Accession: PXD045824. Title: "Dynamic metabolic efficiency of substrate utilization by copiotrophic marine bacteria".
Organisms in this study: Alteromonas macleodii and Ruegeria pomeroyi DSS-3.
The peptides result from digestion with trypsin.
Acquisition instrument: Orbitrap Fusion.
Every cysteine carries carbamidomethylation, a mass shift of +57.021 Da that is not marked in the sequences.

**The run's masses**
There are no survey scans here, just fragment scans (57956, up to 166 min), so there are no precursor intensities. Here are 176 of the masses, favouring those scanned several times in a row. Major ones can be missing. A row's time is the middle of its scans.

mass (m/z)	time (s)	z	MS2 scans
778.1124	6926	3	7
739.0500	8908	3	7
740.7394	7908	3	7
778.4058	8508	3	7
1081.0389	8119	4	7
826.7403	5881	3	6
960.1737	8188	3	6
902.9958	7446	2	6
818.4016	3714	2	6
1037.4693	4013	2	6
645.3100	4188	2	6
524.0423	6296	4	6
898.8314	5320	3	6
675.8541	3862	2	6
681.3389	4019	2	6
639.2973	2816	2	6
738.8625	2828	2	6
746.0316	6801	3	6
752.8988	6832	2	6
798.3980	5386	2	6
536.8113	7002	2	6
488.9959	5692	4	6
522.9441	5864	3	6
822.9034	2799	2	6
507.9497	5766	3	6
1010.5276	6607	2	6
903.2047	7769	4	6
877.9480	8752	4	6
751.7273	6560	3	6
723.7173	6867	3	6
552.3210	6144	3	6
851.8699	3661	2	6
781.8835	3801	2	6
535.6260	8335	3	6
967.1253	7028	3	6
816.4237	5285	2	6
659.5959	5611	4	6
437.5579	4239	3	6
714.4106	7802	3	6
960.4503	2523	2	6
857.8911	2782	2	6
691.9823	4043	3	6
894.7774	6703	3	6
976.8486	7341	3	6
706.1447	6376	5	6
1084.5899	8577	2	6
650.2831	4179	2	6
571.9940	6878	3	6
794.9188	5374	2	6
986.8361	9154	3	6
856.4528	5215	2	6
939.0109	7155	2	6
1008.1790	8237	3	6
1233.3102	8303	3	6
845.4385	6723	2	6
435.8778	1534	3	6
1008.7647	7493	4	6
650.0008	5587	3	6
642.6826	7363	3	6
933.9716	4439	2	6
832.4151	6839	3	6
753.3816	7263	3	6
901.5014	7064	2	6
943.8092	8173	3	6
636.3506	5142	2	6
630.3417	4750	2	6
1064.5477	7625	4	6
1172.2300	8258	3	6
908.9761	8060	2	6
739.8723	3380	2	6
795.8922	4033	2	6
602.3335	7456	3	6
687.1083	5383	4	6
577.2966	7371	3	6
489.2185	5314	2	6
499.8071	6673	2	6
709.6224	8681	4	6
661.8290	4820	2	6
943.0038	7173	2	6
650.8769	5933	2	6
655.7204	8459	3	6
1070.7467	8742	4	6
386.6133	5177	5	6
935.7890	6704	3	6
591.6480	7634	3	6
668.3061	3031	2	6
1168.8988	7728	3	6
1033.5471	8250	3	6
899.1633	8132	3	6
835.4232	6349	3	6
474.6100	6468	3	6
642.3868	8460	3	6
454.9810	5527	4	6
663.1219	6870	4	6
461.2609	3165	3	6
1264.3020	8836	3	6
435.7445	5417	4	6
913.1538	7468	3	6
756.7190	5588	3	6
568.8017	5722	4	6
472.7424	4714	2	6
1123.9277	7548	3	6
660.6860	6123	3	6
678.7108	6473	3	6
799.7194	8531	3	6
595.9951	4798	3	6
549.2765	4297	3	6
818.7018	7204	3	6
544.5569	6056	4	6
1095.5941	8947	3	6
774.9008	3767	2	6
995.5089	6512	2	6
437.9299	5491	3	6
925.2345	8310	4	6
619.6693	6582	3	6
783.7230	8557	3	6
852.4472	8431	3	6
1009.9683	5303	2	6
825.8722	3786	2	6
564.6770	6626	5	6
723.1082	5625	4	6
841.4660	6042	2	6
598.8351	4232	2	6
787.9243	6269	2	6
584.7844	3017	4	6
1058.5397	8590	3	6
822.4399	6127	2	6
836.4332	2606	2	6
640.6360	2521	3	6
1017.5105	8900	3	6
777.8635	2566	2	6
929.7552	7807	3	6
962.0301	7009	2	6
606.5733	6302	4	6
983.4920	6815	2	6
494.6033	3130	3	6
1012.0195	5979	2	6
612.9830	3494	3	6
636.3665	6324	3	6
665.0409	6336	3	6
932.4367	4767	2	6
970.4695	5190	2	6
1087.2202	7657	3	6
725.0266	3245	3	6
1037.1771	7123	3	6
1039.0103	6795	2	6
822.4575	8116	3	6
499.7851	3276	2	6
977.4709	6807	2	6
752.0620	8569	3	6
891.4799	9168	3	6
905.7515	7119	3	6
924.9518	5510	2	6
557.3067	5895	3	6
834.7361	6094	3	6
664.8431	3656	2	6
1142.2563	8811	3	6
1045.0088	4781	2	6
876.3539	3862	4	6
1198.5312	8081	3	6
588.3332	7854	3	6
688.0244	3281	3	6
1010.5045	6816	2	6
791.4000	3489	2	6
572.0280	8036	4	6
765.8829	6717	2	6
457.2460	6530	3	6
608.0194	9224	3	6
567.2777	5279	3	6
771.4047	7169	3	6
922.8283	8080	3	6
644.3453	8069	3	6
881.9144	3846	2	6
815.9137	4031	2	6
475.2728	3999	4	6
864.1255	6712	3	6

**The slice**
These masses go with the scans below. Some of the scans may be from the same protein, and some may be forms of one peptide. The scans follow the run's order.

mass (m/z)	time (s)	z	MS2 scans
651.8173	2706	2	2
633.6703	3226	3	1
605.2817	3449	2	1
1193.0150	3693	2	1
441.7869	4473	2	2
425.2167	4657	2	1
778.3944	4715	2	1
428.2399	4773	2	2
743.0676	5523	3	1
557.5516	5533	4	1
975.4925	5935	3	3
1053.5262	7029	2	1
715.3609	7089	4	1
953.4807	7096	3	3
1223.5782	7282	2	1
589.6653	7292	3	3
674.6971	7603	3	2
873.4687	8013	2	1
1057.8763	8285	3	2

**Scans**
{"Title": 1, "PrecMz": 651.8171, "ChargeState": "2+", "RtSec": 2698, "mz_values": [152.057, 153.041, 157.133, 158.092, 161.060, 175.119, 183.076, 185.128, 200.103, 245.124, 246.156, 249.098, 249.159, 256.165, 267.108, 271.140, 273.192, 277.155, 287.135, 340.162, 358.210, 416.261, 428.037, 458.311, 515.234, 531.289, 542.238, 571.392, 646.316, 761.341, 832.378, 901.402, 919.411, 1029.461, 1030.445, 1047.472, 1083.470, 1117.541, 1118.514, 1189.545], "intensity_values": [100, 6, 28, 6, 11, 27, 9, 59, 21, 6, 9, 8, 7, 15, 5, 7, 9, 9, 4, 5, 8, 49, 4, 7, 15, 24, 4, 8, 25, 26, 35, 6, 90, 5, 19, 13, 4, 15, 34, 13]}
Shortlist: {"IAAQSADDDGLAR": 0.99}
Annotated peaks:
175.119  y1+
246.156  y2+
416.261  y4+
531.289  y5+
646.316  y6+
761.341  y7+
832.378  y8+
919.411  y9+
1047.472  y10+
1118.514  y11+
1189.545  y12+
185.128  b2+
256.165  b3+
158.092  y1-NH3+
901.402  y9-H2O+
1029.461  y10-H2O+
1030.445  y10-NH3+
515.234  y10-H2O++
157.133  a2+
200.103  internal AQ
271.140  internal AAQ
287.135  internal AQS

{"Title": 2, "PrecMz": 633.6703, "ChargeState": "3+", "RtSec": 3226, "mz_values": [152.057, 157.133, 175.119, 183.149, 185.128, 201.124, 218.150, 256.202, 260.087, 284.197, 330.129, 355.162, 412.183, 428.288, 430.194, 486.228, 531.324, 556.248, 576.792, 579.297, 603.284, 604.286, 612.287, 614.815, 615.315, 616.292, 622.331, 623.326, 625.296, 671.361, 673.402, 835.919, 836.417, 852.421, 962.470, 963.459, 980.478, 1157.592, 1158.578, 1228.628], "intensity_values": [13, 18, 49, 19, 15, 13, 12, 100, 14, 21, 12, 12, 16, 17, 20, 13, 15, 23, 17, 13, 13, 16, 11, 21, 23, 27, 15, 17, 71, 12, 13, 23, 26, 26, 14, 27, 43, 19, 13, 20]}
Shortlist: {"TAEAGSLDKAQLHFALAR": 0.60, "another sequence or form": 0.40}
Annotated peaks:
175.119  y1+
430.194  b5+
355.162  b4-H2O+
412.183  b5-H2O+
612.287  b7-H2O+

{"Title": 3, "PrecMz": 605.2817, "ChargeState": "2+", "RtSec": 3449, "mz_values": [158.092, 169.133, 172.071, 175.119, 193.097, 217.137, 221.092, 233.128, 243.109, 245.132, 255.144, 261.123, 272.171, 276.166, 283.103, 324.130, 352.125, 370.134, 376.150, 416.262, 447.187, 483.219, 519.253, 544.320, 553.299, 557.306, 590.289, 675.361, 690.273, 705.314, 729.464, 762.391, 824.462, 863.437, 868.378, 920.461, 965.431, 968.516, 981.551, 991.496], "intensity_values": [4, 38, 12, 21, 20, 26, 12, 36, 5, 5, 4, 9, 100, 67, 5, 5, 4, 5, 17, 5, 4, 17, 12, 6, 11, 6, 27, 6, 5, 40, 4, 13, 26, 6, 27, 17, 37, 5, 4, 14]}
Shortlist: {"LMPYDAGADTR": 0.99}
Annotated peaks:
175.119  y1+
276.166  y2+
519.253  y5+
590.289  y6+
705.314  y7+
868.378  y8+
965.431  y9+
483.219  y9++
245.132  b2+
158.092  y1-NH3+
217.137  a2+
233.128  internal PY-CO
261.123  internal PY
376.150  internal PYD
447.187  internal PYDA

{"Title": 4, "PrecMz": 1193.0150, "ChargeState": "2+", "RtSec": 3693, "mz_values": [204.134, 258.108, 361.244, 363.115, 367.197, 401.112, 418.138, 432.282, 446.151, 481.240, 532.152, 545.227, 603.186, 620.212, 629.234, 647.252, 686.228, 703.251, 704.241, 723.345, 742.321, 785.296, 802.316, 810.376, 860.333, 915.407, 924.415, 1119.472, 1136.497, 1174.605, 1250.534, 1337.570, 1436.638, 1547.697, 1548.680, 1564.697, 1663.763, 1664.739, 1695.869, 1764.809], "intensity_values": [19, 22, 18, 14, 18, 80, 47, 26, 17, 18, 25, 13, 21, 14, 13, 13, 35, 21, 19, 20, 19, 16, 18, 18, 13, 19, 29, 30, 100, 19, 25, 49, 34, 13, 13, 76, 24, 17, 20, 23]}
Shortlist: no confident match
Some peaks fit a peptide that may have been co-isolated: QECMATVGAVSNPDNSNQNYGK (2+), giving y2+ 204.134, b2+ 258.108, y3+ 367.197, b3+ 418.138, y4+ 481.240, y6+ 723.345, y7+ 810.376, y8+ 924.415, y10+ 1136.497, y11+ 1250.534, y12+ 1337.570, y13+ 1436.638, y15+ 1564.697, y16+ 1663.763, y17+ 1764.809

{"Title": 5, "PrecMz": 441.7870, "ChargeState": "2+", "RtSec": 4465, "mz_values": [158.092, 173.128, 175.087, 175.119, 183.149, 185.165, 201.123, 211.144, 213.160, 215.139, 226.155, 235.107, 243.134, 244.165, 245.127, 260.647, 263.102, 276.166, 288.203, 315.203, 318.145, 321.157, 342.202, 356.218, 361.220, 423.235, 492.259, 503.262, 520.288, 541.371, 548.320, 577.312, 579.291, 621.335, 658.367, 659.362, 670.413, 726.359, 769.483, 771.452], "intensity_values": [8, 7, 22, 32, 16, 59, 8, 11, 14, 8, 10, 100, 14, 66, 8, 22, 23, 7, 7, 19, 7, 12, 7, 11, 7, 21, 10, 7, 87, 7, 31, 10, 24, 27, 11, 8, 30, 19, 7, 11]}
Shortlist: {"LVELLAPK": 0.99}
Annotated peaks:
244.165  y2+
315.203  y3+
541.371  y5+
670.413  y6+
769.483  y7+
213.160  b2+
342.202  b3+
226.155  y2-H2O+
185.165  a2+
356.218  internal ELL

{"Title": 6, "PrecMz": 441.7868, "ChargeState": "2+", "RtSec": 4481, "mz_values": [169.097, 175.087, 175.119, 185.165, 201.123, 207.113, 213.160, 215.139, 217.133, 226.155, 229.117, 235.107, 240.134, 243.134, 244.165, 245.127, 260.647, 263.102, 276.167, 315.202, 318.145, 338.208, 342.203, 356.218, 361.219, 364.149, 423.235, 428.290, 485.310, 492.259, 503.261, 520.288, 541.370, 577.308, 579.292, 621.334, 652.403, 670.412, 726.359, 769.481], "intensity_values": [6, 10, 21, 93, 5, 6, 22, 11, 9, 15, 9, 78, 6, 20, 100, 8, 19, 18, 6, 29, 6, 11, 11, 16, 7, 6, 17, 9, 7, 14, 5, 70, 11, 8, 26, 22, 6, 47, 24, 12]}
The same precursor as scan 5 and at about the same time. Recurring here: scan 5's b2+, b3+, y2+, y3+, y5+, y6+ and y7+.
Shortlist: {"LVELLAPK": 0.99}
Annotated peaks:
244.165  y2+
315.202  y3+
428.290  y4+
541.370  y5+
670.412  y6+
769.481  y7+
213.160  b2+
342.203  b3+
226.155  y2-H2O+
652.403  y6-H2O+
185.165  a2+
169.097  internal AP
201.123  internal VE-CO
215.139  internal EL-CO
229.117  internal VE
243.134  internal EL
338.208  internal ELL-H2O
356.218  internal ELL

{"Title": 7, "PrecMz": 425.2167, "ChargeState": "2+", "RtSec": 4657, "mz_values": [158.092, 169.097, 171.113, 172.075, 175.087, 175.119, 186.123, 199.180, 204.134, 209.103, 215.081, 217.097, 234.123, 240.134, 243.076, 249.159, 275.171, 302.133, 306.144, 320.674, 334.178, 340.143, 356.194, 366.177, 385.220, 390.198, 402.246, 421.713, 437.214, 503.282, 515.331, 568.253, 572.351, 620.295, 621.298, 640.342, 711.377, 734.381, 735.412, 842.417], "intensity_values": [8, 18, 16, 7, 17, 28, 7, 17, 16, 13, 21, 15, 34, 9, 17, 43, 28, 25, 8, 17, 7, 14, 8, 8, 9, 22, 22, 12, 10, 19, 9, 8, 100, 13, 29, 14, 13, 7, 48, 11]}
Shortlist: {"AVQGGDFR": 0.40, "another sequence or form": 0.60}
Annotated peaks:
175.119  y1+
437.214  y3+
171.113  b2+
356.194  b4+
158.092  y1-NH3+
Another precursor seems to contribute: NFGIMAHIDAGK (3+), giving y2+ 204.134, y3+ 275.171, y4+ 390.198, y5+ 503.282, y6+ 640.342, y7+ 711.377, y8+ 842.417

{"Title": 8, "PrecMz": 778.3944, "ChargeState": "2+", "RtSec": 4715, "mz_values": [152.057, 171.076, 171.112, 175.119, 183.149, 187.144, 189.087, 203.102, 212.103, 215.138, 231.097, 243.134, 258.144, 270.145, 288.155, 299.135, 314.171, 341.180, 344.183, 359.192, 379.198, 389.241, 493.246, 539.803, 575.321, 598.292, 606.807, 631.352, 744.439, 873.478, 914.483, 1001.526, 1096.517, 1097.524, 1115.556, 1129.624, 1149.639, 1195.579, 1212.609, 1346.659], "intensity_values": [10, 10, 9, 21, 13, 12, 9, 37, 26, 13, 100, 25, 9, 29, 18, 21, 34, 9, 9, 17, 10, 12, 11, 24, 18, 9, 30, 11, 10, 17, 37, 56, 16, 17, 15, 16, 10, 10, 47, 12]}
Shortlist: {"TELPNSPEEAVLEK": 0.90}
Annotated peaks:
389.241  y3+
914.483  y8+
1115.556  y10+
1212.609  y11+
606.807  y11++
231.097  b2+
344.183  b3+
258.144  y2-H2O+
1195.579  y11-NH3+
598.292  y11-NH3++
203.102  a2+
171.112  internal AV
212.103  internal PN
215.138  internal EL-CO
243.134  internal EL
299.135  internal PNS

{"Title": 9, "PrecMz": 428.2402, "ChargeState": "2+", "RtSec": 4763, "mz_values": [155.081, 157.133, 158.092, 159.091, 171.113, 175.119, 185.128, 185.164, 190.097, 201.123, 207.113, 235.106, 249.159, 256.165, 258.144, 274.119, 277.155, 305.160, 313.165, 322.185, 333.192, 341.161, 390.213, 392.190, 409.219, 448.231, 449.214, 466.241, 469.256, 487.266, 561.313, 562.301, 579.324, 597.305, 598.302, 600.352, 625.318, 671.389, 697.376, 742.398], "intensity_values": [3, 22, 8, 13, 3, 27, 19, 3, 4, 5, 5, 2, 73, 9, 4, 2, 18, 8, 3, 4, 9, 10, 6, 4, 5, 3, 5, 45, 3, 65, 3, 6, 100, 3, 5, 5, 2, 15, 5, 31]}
Shortlist: {"LYLGSFR": 0.99}
Annotated peaks:
175.119  y1+
322.185  y2+
409.219  y3+
466.241  y4+
579.324  y5+
277.155  b2+
158.092  y1-NH3+
305.160  y2-NH3+
392.190  y3-NH3+
448.231  y4-H2O+
449.214  y4-NH3+
561.313  y5-H2O+
562.301  y5-NH3+
249.159  a2+
171.113  internal LG
207.113  internal SF-CO
235.106  internal SF
258.144  internal LGS
Another precursor seems to contribute: IAALPGWK (2+), giving b2+ 185.128, b3+ 256.165, y2+ 333.192, y3+ 390.213, y4+ 487.266, y5+ 600.352, y6+ 671.389

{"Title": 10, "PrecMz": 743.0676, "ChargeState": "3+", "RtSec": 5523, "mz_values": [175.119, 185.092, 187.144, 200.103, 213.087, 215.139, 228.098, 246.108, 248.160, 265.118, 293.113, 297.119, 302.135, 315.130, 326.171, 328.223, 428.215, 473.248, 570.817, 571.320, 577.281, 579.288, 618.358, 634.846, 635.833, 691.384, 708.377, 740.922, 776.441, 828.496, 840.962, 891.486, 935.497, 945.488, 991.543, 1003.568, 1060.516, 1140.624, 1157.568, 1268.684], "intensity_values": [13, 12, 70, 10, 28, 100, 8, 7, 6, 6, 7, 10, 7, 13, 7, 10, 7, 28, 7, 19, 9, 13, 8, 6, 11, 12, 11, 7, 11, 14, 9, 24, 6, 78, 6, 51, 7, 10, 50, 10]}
Shortlist: {"SGTSLTEAVLGAHPVVHPLGER": 0.99}
Annotated peaks:
175.119  y1+
571.320  y5+
708.377  y6+
1003.568  y9+
1140.624  y10+
570.817  y10++
1268.684  y12+
634.846  y12++
691.384  y13++
740.922  y14++
776.441  y15++
840.962  y16++
891.486  y17++
991.543  y19++
246.108  b3+
228.098  b3-H2O+
315.130  b4-H2O+
428.215  b5-H2O+
302.135  internal TEA
Another precursor seems to contribute: TLLPDPGTLAEETK (2+), giving b2+ 215.139, y2+ 248.160, b3+ 328.223, y5+ 577.281, y9+ 945.488, y10+ 1060.516, y11+ 1157.568

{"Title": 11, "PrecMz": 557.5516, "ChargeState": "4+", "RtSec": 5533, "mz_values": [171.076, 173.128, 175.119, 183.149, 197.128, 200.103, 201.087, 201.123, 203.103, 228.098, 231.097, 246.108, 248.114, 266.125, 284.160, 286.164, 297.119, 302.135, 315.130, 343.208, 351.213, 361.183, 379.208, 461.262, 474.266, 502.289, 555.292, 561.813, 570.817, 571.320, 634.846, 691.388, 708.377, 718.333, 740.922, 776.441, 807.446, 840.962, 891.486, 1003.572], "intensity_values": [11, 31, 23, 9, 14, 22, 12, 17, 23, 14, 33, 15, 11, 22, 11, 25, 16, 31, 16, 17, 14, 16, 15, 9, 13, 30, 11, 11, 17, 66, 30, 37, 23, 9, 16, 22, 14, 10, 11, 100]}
The same neutral mass as scan 10, in a different charge state and at about the same time. The peaks in common include that scan's y9+, y10++, y12++, y13++, y14++, y15++, y16++ and y17++.
Shortlist: {"SGTSLTEAVLGAHPVVHPLGER": 0.99}
Annotated peaks:
175.119  y1+
361.183  y3+
474.266  y4+
571.320  y5+
286.164  y5++
708.377  y6+
807.446  y7+
1003.572  y9+
502.289  y9++
570.817  y10++
634.846  y12++
691.388  y13++
461.262  y13+++
740.922  y14++
776.441  y15++
840.962  y16++
891.486  y17++
246.108  b3+
561.813  y10-H2O++
228.098  b3-H2O+
315.130  b4-H2O+
173.128  internal SL-CO
197.128  internal PV
201.087  internal EA
201.123  internal SL
203.103  internal TE-CO
231.097  internal TE
266.125  internal GAH
302.135  internal TEA
379.208  internal LGAH

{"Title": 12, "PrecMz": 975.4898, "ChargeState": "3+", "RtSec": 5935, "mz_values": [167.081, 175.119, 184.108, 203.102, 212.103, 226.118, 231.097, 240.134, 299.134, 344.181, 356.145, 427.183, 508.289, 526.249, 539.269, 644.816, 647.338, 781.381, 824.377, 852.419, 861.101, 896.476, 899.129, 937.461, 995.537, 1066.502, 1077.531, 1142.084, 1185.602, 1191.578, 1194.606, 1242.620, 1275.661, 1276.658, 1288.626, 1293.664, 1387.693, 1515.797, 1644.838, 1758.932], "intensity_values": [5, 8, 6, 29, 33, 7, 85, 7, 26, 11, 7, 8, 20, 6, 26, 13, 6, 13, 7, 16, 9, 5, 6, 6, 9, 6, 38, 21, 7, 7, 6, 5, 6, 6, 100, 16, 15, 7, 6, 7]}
Shortlist: {"TELPNSPEEAVLEKVPNPQAGTDYAVR": 0.99}
Annotated peaks:
175.119  y1+
508.289  y4+
781.381  y7+
852.419  y8+
1077.531  y10+
539.269  y10++
1191.578  y11+
1288.626  y12+
644.816  y12++
1387.693  y13+
1515.797  y14+
1644.838  y15+
1142.084  y21++
1185.602  y22++
1242.620  y23++
861.101  y24+++
231.097  b2+
344.181  b3+
203.102  a2+
184.108  internal PN-CO
212.103  internal PN
226.118  internal PQ
299.134  internal PNS
356.145  internal PEE
427.183  internal PEEA
526.249  internal PEEAV

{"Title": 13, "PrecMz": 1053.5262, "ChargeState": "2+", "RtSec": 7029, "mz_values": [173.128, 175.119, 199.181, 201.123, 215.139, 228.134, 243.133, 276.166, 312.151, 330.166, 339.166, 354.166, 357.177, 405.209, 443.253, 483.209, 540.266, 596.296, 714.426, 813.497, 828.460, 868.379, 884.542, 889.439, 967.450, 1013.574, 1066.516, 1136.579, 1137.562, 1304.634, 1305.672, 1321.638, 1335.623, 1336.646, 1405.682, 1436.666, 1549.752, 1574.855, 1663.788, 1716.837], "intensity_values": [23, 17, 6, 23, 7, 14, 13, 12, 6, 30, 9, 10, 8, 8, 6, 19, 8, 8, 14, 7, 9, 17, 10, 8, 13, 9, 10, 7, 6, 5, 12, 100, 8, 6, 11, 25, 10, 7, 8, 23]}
Shortlist: {"TVELNLDPSAVVSNFDETR": 0.90}
Annotated peaks:
175.119  y1+
276.166  y2+
405.209  y3+
868.379  y7+
967.450  y8+
1066.516  y9+
1137.562  y10+
1321.638  y12+
1436.666  y13+
1549.752  y14+
1663.788  y15+
201.123  b2+
330.166  b3+
443.253  b4+
540.266  b5-NH3+
173.128  a2+
215.139  internal EL-CO
228.134  internal LN
243.133  internal EL
339.166  internal ELN-H2O
357.177  internal ELN

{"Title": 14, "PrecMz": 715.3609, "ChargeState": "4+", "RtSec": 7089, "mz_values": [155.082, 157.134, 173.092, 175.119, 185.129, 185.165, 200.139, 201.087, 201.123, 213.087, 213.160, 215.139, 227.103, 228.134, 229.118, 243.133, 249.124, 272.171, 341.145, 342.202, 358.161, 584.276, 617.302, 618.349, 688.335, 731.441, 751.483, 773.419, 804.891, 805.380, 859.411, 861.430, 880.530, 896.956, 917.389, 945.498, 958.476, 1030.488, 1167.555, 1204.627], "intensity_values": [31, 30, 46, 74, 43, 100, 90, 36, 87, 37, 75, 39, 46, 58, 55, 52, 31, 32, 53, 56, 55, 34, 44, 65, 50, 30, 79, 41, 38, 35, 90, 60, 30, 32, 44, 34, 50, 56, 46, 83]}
Shortlist: {"VLEIAPDQAEALEQLAHLNDAAENQR": 0.90}
Annotated peaks:
175.119  y1+
617.302  y5+
688.335  y6+
1030.488  y9+
1167.555  y10+
584.276  y10++
804.891  y14++
861.430  y15++
896.956  y16++
213.160  b2+
342.202  b3+
185.165  a2+
341.145  internal PDQ

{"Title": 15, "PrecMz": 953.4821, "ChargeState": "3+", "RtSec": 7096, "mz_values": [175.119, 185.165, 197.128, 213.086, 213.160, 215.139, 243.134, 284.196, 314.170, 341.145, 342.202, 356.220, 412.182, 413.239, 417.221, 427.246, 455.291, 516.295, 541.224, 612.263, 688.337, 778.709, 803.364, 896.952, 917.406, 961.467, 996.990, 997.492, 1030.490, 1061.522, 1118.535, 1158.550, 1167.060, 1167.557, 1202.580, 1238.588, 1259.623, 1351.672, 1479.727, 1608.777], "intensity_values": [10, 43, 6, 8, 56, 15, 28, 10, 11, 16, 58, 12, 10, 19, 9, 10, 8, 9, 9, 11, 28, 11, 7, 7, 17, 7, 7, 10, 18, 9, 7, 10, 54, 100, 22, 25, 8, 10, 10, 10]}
The same neutral mass as scan 14, in a different charge state and at about the same time. Recurring here: scan 14's b2+, b3+, y1+, y6+, y9+, y10+ and y16++.
Shortlist: {"VLEIAPDQAEALEQLAHLNDAAENQR": 0.99}
Annotated peaks:
175.119  y1+
417.221  y3+
688.337  y6+
803.364  y7+
917.406  y8+
1030.490  y9+
1167.557  y10+
1238.588  y11+
1351.672  y12+
1479.727  y13+
1608.777  y14+
896.952  y16++
961.467  y17++
996.990  y18++
1118.535  y20++
1167.060  y21++
1202.580  y22++
213.160  b2+
342.202  b3+
455.291  b4+
1158.550  y21-NH3++
185.165  a2+
213.086  internal PD
215.139  internal LE-CO
243.134  internal LE
314.170  internal EIA
341.145  internal PDQ
356.220  internal LEI
412.182  internal APDQ
541.224  internal PDQAE
612.263  internal PDQAEA
997.492  y18++ iso1

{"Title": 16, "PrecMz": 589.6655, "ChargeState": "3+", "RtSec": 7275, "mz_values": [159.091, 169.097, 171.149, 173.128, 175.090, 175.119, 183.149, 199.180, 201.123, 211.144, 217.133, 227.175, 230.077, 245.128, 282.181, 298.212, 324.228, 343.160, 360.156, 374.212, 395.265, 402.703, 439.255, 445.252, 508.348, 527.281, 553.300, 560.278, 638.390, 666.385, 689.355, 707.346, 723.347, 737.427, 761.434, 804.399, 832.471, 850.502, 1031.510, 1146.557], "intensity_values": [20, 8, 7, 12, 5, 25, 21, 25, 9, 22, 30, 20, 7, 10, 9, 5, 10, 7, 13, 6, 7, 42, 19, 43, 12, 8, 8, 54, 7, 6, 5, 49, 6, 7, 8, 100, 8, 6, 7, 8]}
Shortlist: {"LLAPLIDGGLPFDAQAR": 0.99}
Annotated peaks:
175.119  y1+
374.212  y3+
445.252  y4+
560.278  y5+
707.346  y6+
804.399  y7+
402.703  y7++
1146.557  y11+
227.175  b2+
298.212  b3+
395.265  b4+
508.348  b5+
850.502  b9+
199.180  a2+
169.097  internal AP
183.149  internal PL-CO
211.144  internal PL
217.133  internal PF-CO
230.077  internal DGG
245.128  internal PF
282.181  internal LAP
324.228  internal PLI
343.160  internal IDGG
360.156  internal PFD
439.255  internal PLID
553.300  internal PLIDGG

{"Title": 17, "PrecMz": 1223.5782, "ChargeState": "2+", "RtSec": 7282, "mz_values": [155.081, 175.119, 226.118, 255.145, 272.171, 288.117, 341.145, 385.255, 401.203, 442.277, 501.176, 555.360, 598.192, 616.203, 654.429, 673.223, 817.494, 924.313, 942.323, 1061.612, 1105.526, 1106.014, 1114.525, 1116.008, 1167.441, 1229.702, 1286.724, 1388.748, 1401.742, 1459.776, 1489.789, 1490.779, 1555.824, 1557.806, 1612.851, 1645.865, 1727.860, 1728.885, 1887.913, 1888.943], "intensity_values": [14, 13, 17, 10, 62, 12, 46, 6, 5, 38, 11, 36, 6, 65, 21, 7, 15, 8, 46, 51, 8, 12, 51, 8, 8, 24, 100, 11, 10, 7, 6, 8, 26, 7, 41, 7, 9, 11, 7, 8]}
Shortlist: {"FAPGADCDGPGDGPAPFYVLGLPR": 0.99}
Annotated peaks:
175.119  y1+
272.171  y2+
385.255  y3+
442.277  y4+
555.360  y5+
654.429  y6+
817.494  y7+
1061.612  y9+
1229.702  y11+
1286.724  y12+
1401.742  y13+
1555.824  y15+
1612.851  y16+
1727.860  y17+
1887.913  y18+
1114.525  y22++
255.145  y2-NH3+
1105.526  y22-H2O++
1106.014  y22-NH3++
155.081  internal PG
226.118  internal APG
341.145  internal PGAD
501.176  internal PGADC
616.203  internal PGADCD

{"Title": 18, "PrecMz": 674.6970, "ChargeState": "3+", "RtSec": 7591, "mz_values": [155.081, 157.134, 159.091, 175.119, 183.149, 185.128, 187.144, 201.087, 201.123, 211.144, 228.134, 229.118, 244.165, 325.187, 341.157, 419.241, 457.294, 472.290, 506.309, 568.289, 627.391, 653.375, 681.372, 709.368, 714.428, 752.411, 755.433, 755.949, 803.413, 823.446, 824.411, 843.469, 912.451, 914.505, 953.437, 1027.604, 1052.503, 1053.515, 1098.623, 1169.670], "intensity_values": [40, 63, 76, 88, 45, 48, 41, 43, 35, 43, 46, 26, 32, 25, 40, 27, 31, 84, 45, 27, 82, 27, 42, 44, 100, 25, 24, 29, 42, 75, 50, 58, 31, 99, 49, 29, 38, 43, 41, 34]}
Shortlist: {"GDPGWLNLAAIAESGLGRPK": 0.99}
Annotated peaks:
244.165  y2+
457.294  y4+
627.391  y6+
714.428  y7+
843.469  y8+
914.505  y9+
1027.604  y10+
1098.623  y11+
1169.670  y12+
755.433  y15++
228.134  internal GLG
568.289  internal PGWLN
681.372  internal PGWLNL
159.091  immonium W

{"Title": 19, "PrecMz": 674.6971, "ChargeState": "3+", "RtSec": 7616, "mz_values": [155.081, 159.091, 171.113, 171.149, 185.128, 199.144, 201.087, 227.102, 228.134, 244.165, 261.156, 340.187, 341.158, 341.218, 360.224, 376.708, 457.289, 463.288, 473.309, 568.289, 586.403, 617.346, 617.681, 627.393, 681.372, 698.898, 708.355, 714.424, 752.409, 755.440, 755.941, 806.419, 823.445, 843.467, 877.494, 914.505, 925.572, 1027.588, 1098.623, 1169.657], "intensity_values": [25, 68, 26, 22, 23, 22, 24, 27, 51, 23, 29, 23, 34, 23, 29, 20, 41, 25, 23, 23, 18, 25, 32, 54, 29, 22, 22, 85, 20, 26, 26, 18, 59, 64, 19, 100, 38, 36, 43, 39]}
The same precursor as scan 18 and at about the same time. Recurring here: scan 18's y6+, y7+, y8+, y9+, y10+, y11+, y12+ and y15++.
Shortlist: {"GDPGWLNLAAIAESGLGRPK": 0.99}
Annotated peaks:
244.165  y2+
457.289  y4+
627.393  y6+
714.424  y7+
843.467  y8+
914.505  y9+
1027.588  y10+
1098.623  y11+
1169.657  y12+
698.898  y14++
755.440  y15++
617.346  y18+++
155.081  internal PG
171.113  internal GL
185.128  internal LA
201.087  internal AE
228.134  internal LN
341.158  internal PGW
341.218  internal LNL
568.289  internal PGWLN
681.372  internal PGWLNL
159.091  immonium W
617.681  y18+++ iso1
755.941  y15++ iso1

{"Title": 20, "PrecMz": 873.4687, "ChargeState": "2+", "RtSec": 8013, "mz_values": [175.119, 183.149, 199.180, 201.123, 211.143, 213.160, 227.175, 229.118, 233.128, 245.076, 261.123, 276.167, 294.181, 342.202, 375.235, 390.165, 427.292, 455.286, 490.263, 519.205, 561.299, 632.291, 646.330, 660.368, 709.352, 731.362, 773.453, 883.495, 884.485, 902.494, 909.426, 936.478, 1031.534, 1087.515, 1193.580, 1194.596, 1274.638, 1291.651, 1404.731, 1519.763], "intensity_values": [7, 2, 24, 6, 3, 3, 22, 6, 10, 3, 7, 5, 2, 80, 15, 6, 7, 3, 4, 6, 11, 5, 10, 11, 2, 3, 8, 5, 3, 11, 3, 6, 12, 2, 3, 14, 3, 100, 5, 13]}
Shortlist: {"ILDLPYEELVADVTR": 0.99}
Annotated peaks:
175.119  y1+
276.167  y2+
375.235  y3+
490.263  y4+
561.299  y5+
660.368  y6+
773.453  y7+
902.494  y8+
1031.534  y9+
1194.596  y10+
1291.651  y11+
646.330  y11++
1404.731  y12+
1519.763  y13+
227.175  b2+
342.202  b3+
455.286  b4+
884.485  y8-H2O+
199.180  a2+
427.292  a4+
183.149  internal LP-CO
201.123  internal VT
211.143  internal LP
213.160  internal LV
229.118  internal LD
233.128  internal PY-CO
261.123  internal PY
390.165  internal PYE
519.205  internal PYEE
632.291  internal PYEEL
731.362  internal PYEELV

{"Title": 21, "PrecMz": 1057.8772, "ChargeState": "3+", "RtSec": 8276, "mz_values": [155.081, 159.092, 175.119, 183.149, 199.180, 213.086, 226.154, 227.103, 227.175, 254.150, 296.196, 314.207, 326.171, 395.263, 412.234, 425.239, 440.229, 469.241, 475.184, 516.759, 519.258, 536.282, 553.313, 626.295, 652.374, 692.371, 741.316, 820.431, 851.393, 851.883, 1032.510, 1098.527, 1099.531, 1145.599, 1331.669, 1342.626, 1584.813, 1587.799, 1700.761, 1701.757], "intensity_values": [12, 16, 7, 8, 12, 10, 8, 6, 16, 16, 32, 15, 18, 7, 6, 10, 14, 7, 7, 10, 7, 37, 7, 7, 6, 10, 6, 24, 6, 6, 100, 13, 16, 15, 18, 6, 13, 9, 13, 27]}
Shortlist: {"GGIPIDVFYQTGPELPGVWIPDQGVPTYR": 0.90}
Annotated peaks:
175.119  y1+
536.282  y4+
692.371  y6+
820.431  y7+
1032.510  y9+
516.759  y9++
1145.599  y10+
1331.669  y11+
1584.813  y14+
1587.799  b15+
519.258  y4-NH3+
155.081  internal GP
213.086  internal PD
227.103  internal PE
254.150  internal PGV
326.171  internal PID
425.239  internal PIDV
440.229  internal PGVW
553.313  internal PGVWI
159.092  immonium W

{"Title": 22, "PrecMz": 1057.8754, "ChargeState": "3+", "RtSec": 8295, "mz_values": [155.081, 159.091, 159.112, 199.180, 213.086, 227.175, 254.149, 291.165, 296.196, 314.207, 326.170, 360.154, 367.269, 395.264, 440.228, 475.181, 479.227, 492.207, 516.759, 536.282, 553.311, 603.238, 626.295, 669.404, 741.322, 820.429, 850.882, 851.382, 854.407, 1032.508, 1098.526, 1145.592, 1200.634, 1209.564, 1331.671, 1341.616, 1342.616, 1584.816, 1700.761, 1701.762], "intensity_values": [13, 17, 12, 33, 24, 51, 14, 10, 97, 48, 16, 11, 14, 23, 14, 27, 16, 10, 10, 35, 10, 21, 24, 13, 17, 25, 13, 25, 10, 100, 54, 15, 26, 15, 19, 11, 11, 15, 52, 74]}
Same precursor as scan 21 and at about the same time. The peaks in common include scan 21's y4+, y7+, y9+, y9++, y10+, y11+ and y14+.
Shortlist: {"GGIPIDVFYQTGPELPGVWIPDQGVPTYR": 0.60, "another sequence or form": 0.40}
Annotated peaks:
536.282  y4+
820.429  y7+
1032.508  y9+
516.759  y9++
1145.592  y10+
1331.671  y11+
1584.816  y14+
254.149  internal PGV
326.170  internal PID
440.228  internal PGVW
553.311  internal PGVWI
159.091  immonium W

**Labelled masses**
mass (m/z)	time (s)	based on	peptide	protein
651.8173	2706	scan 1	IAAQSADDDGLAR	TPR/sulfotransferase domain protein (Q5LPE5)
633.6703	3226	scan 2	TAEAGSLDKAQLHFALAR (uncertain)	TPR/sulfotransferase domain protein (Q5LPE5), if the peptide is right
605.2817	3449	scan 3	LMPYDAGADTR	TPR/sulfotransferase domain protein (Q5LPE5)
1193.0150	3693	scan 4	unknown	-
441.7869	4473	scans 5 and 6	LVELLAPK	queF
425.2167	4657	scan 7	AVQGGDFR (only a guess)	a variant or close relative of TPR/sulfotransferase domain protein (Q5LPE5), if the peptide is right
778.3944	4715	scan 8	TELPNSPEEAVLEK	queF
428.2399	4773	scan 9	LYLGSFR	queF
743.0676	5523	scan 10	SGTSLTEAVLGAHPVVHPLGER	TPR/sulfotransferase domain protein (Q5LPE5)
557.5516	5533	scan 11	SGTSLTEAVLGAHPVVHPLGER	TPR/sulfotransferase domain protein (Q5LPE5)
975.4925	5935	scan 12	TELPNSPEEAVLEKVPNPQAGTDYAVR	queF
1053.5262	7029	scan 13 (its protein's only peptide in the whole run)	TVELNLDPSAVVSNFDETR	cobB (rests on one peptide)
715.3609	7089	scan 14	VLEIAPDQAEALEQLAHLNDAAENQR	TPR/sulfotransferase domain protein (Q5LPE5)
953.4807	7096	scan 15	VLEIAPDQAEALEQLAHLNDAAENQR	TPR/sulfotransferase domain protein (Q5LPE5)
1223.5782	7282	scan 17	FAPGADCDGPGDGPAPFYVLGLPR	TPR/sulfotransferase domain protein (Q5LPE5)
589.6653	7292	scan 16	LLAPLIDGGLPFDAQAR	TPR/sulfotransferase domain protein (Q5LPE5)
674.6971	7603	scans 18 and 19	GDPGWLNLAAIAESGLGRPK	TPR/sulfotransferase domain protein (Q5LPE5)
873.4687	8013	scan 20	ILDLPYEELVADVTR	TPR/sulfotransferase domain protein (Q5LPE5)
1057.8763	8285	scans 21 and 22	GGIPIDVFYQTGPELPGVWIPDQGVPTYR	queF

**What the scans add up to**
- Scans 1, 3, 10, 11, 14, 15, 16, 17, 18, 19 and 20: 8 peptides of TPR/sulfotransferase domain protein (SPO2903, Q5LPE5). These scans cover residues 33-52, 231-256, 285-297, 309-319, 328-373, 379-395 and 494-508 of its 582 residues. Scans 2 and 7 may belong here too.
- Scans 5, 6, 8, 9, 12 and 21: 5 peptides of NADPH-dependent 7-cyano-7-deazaguanine reductase (queF, Q5LM10). These scans cover residues 17-43, 82-88, 105-112 and 124-152 of its 155 residues. Scan 22 may belong here too.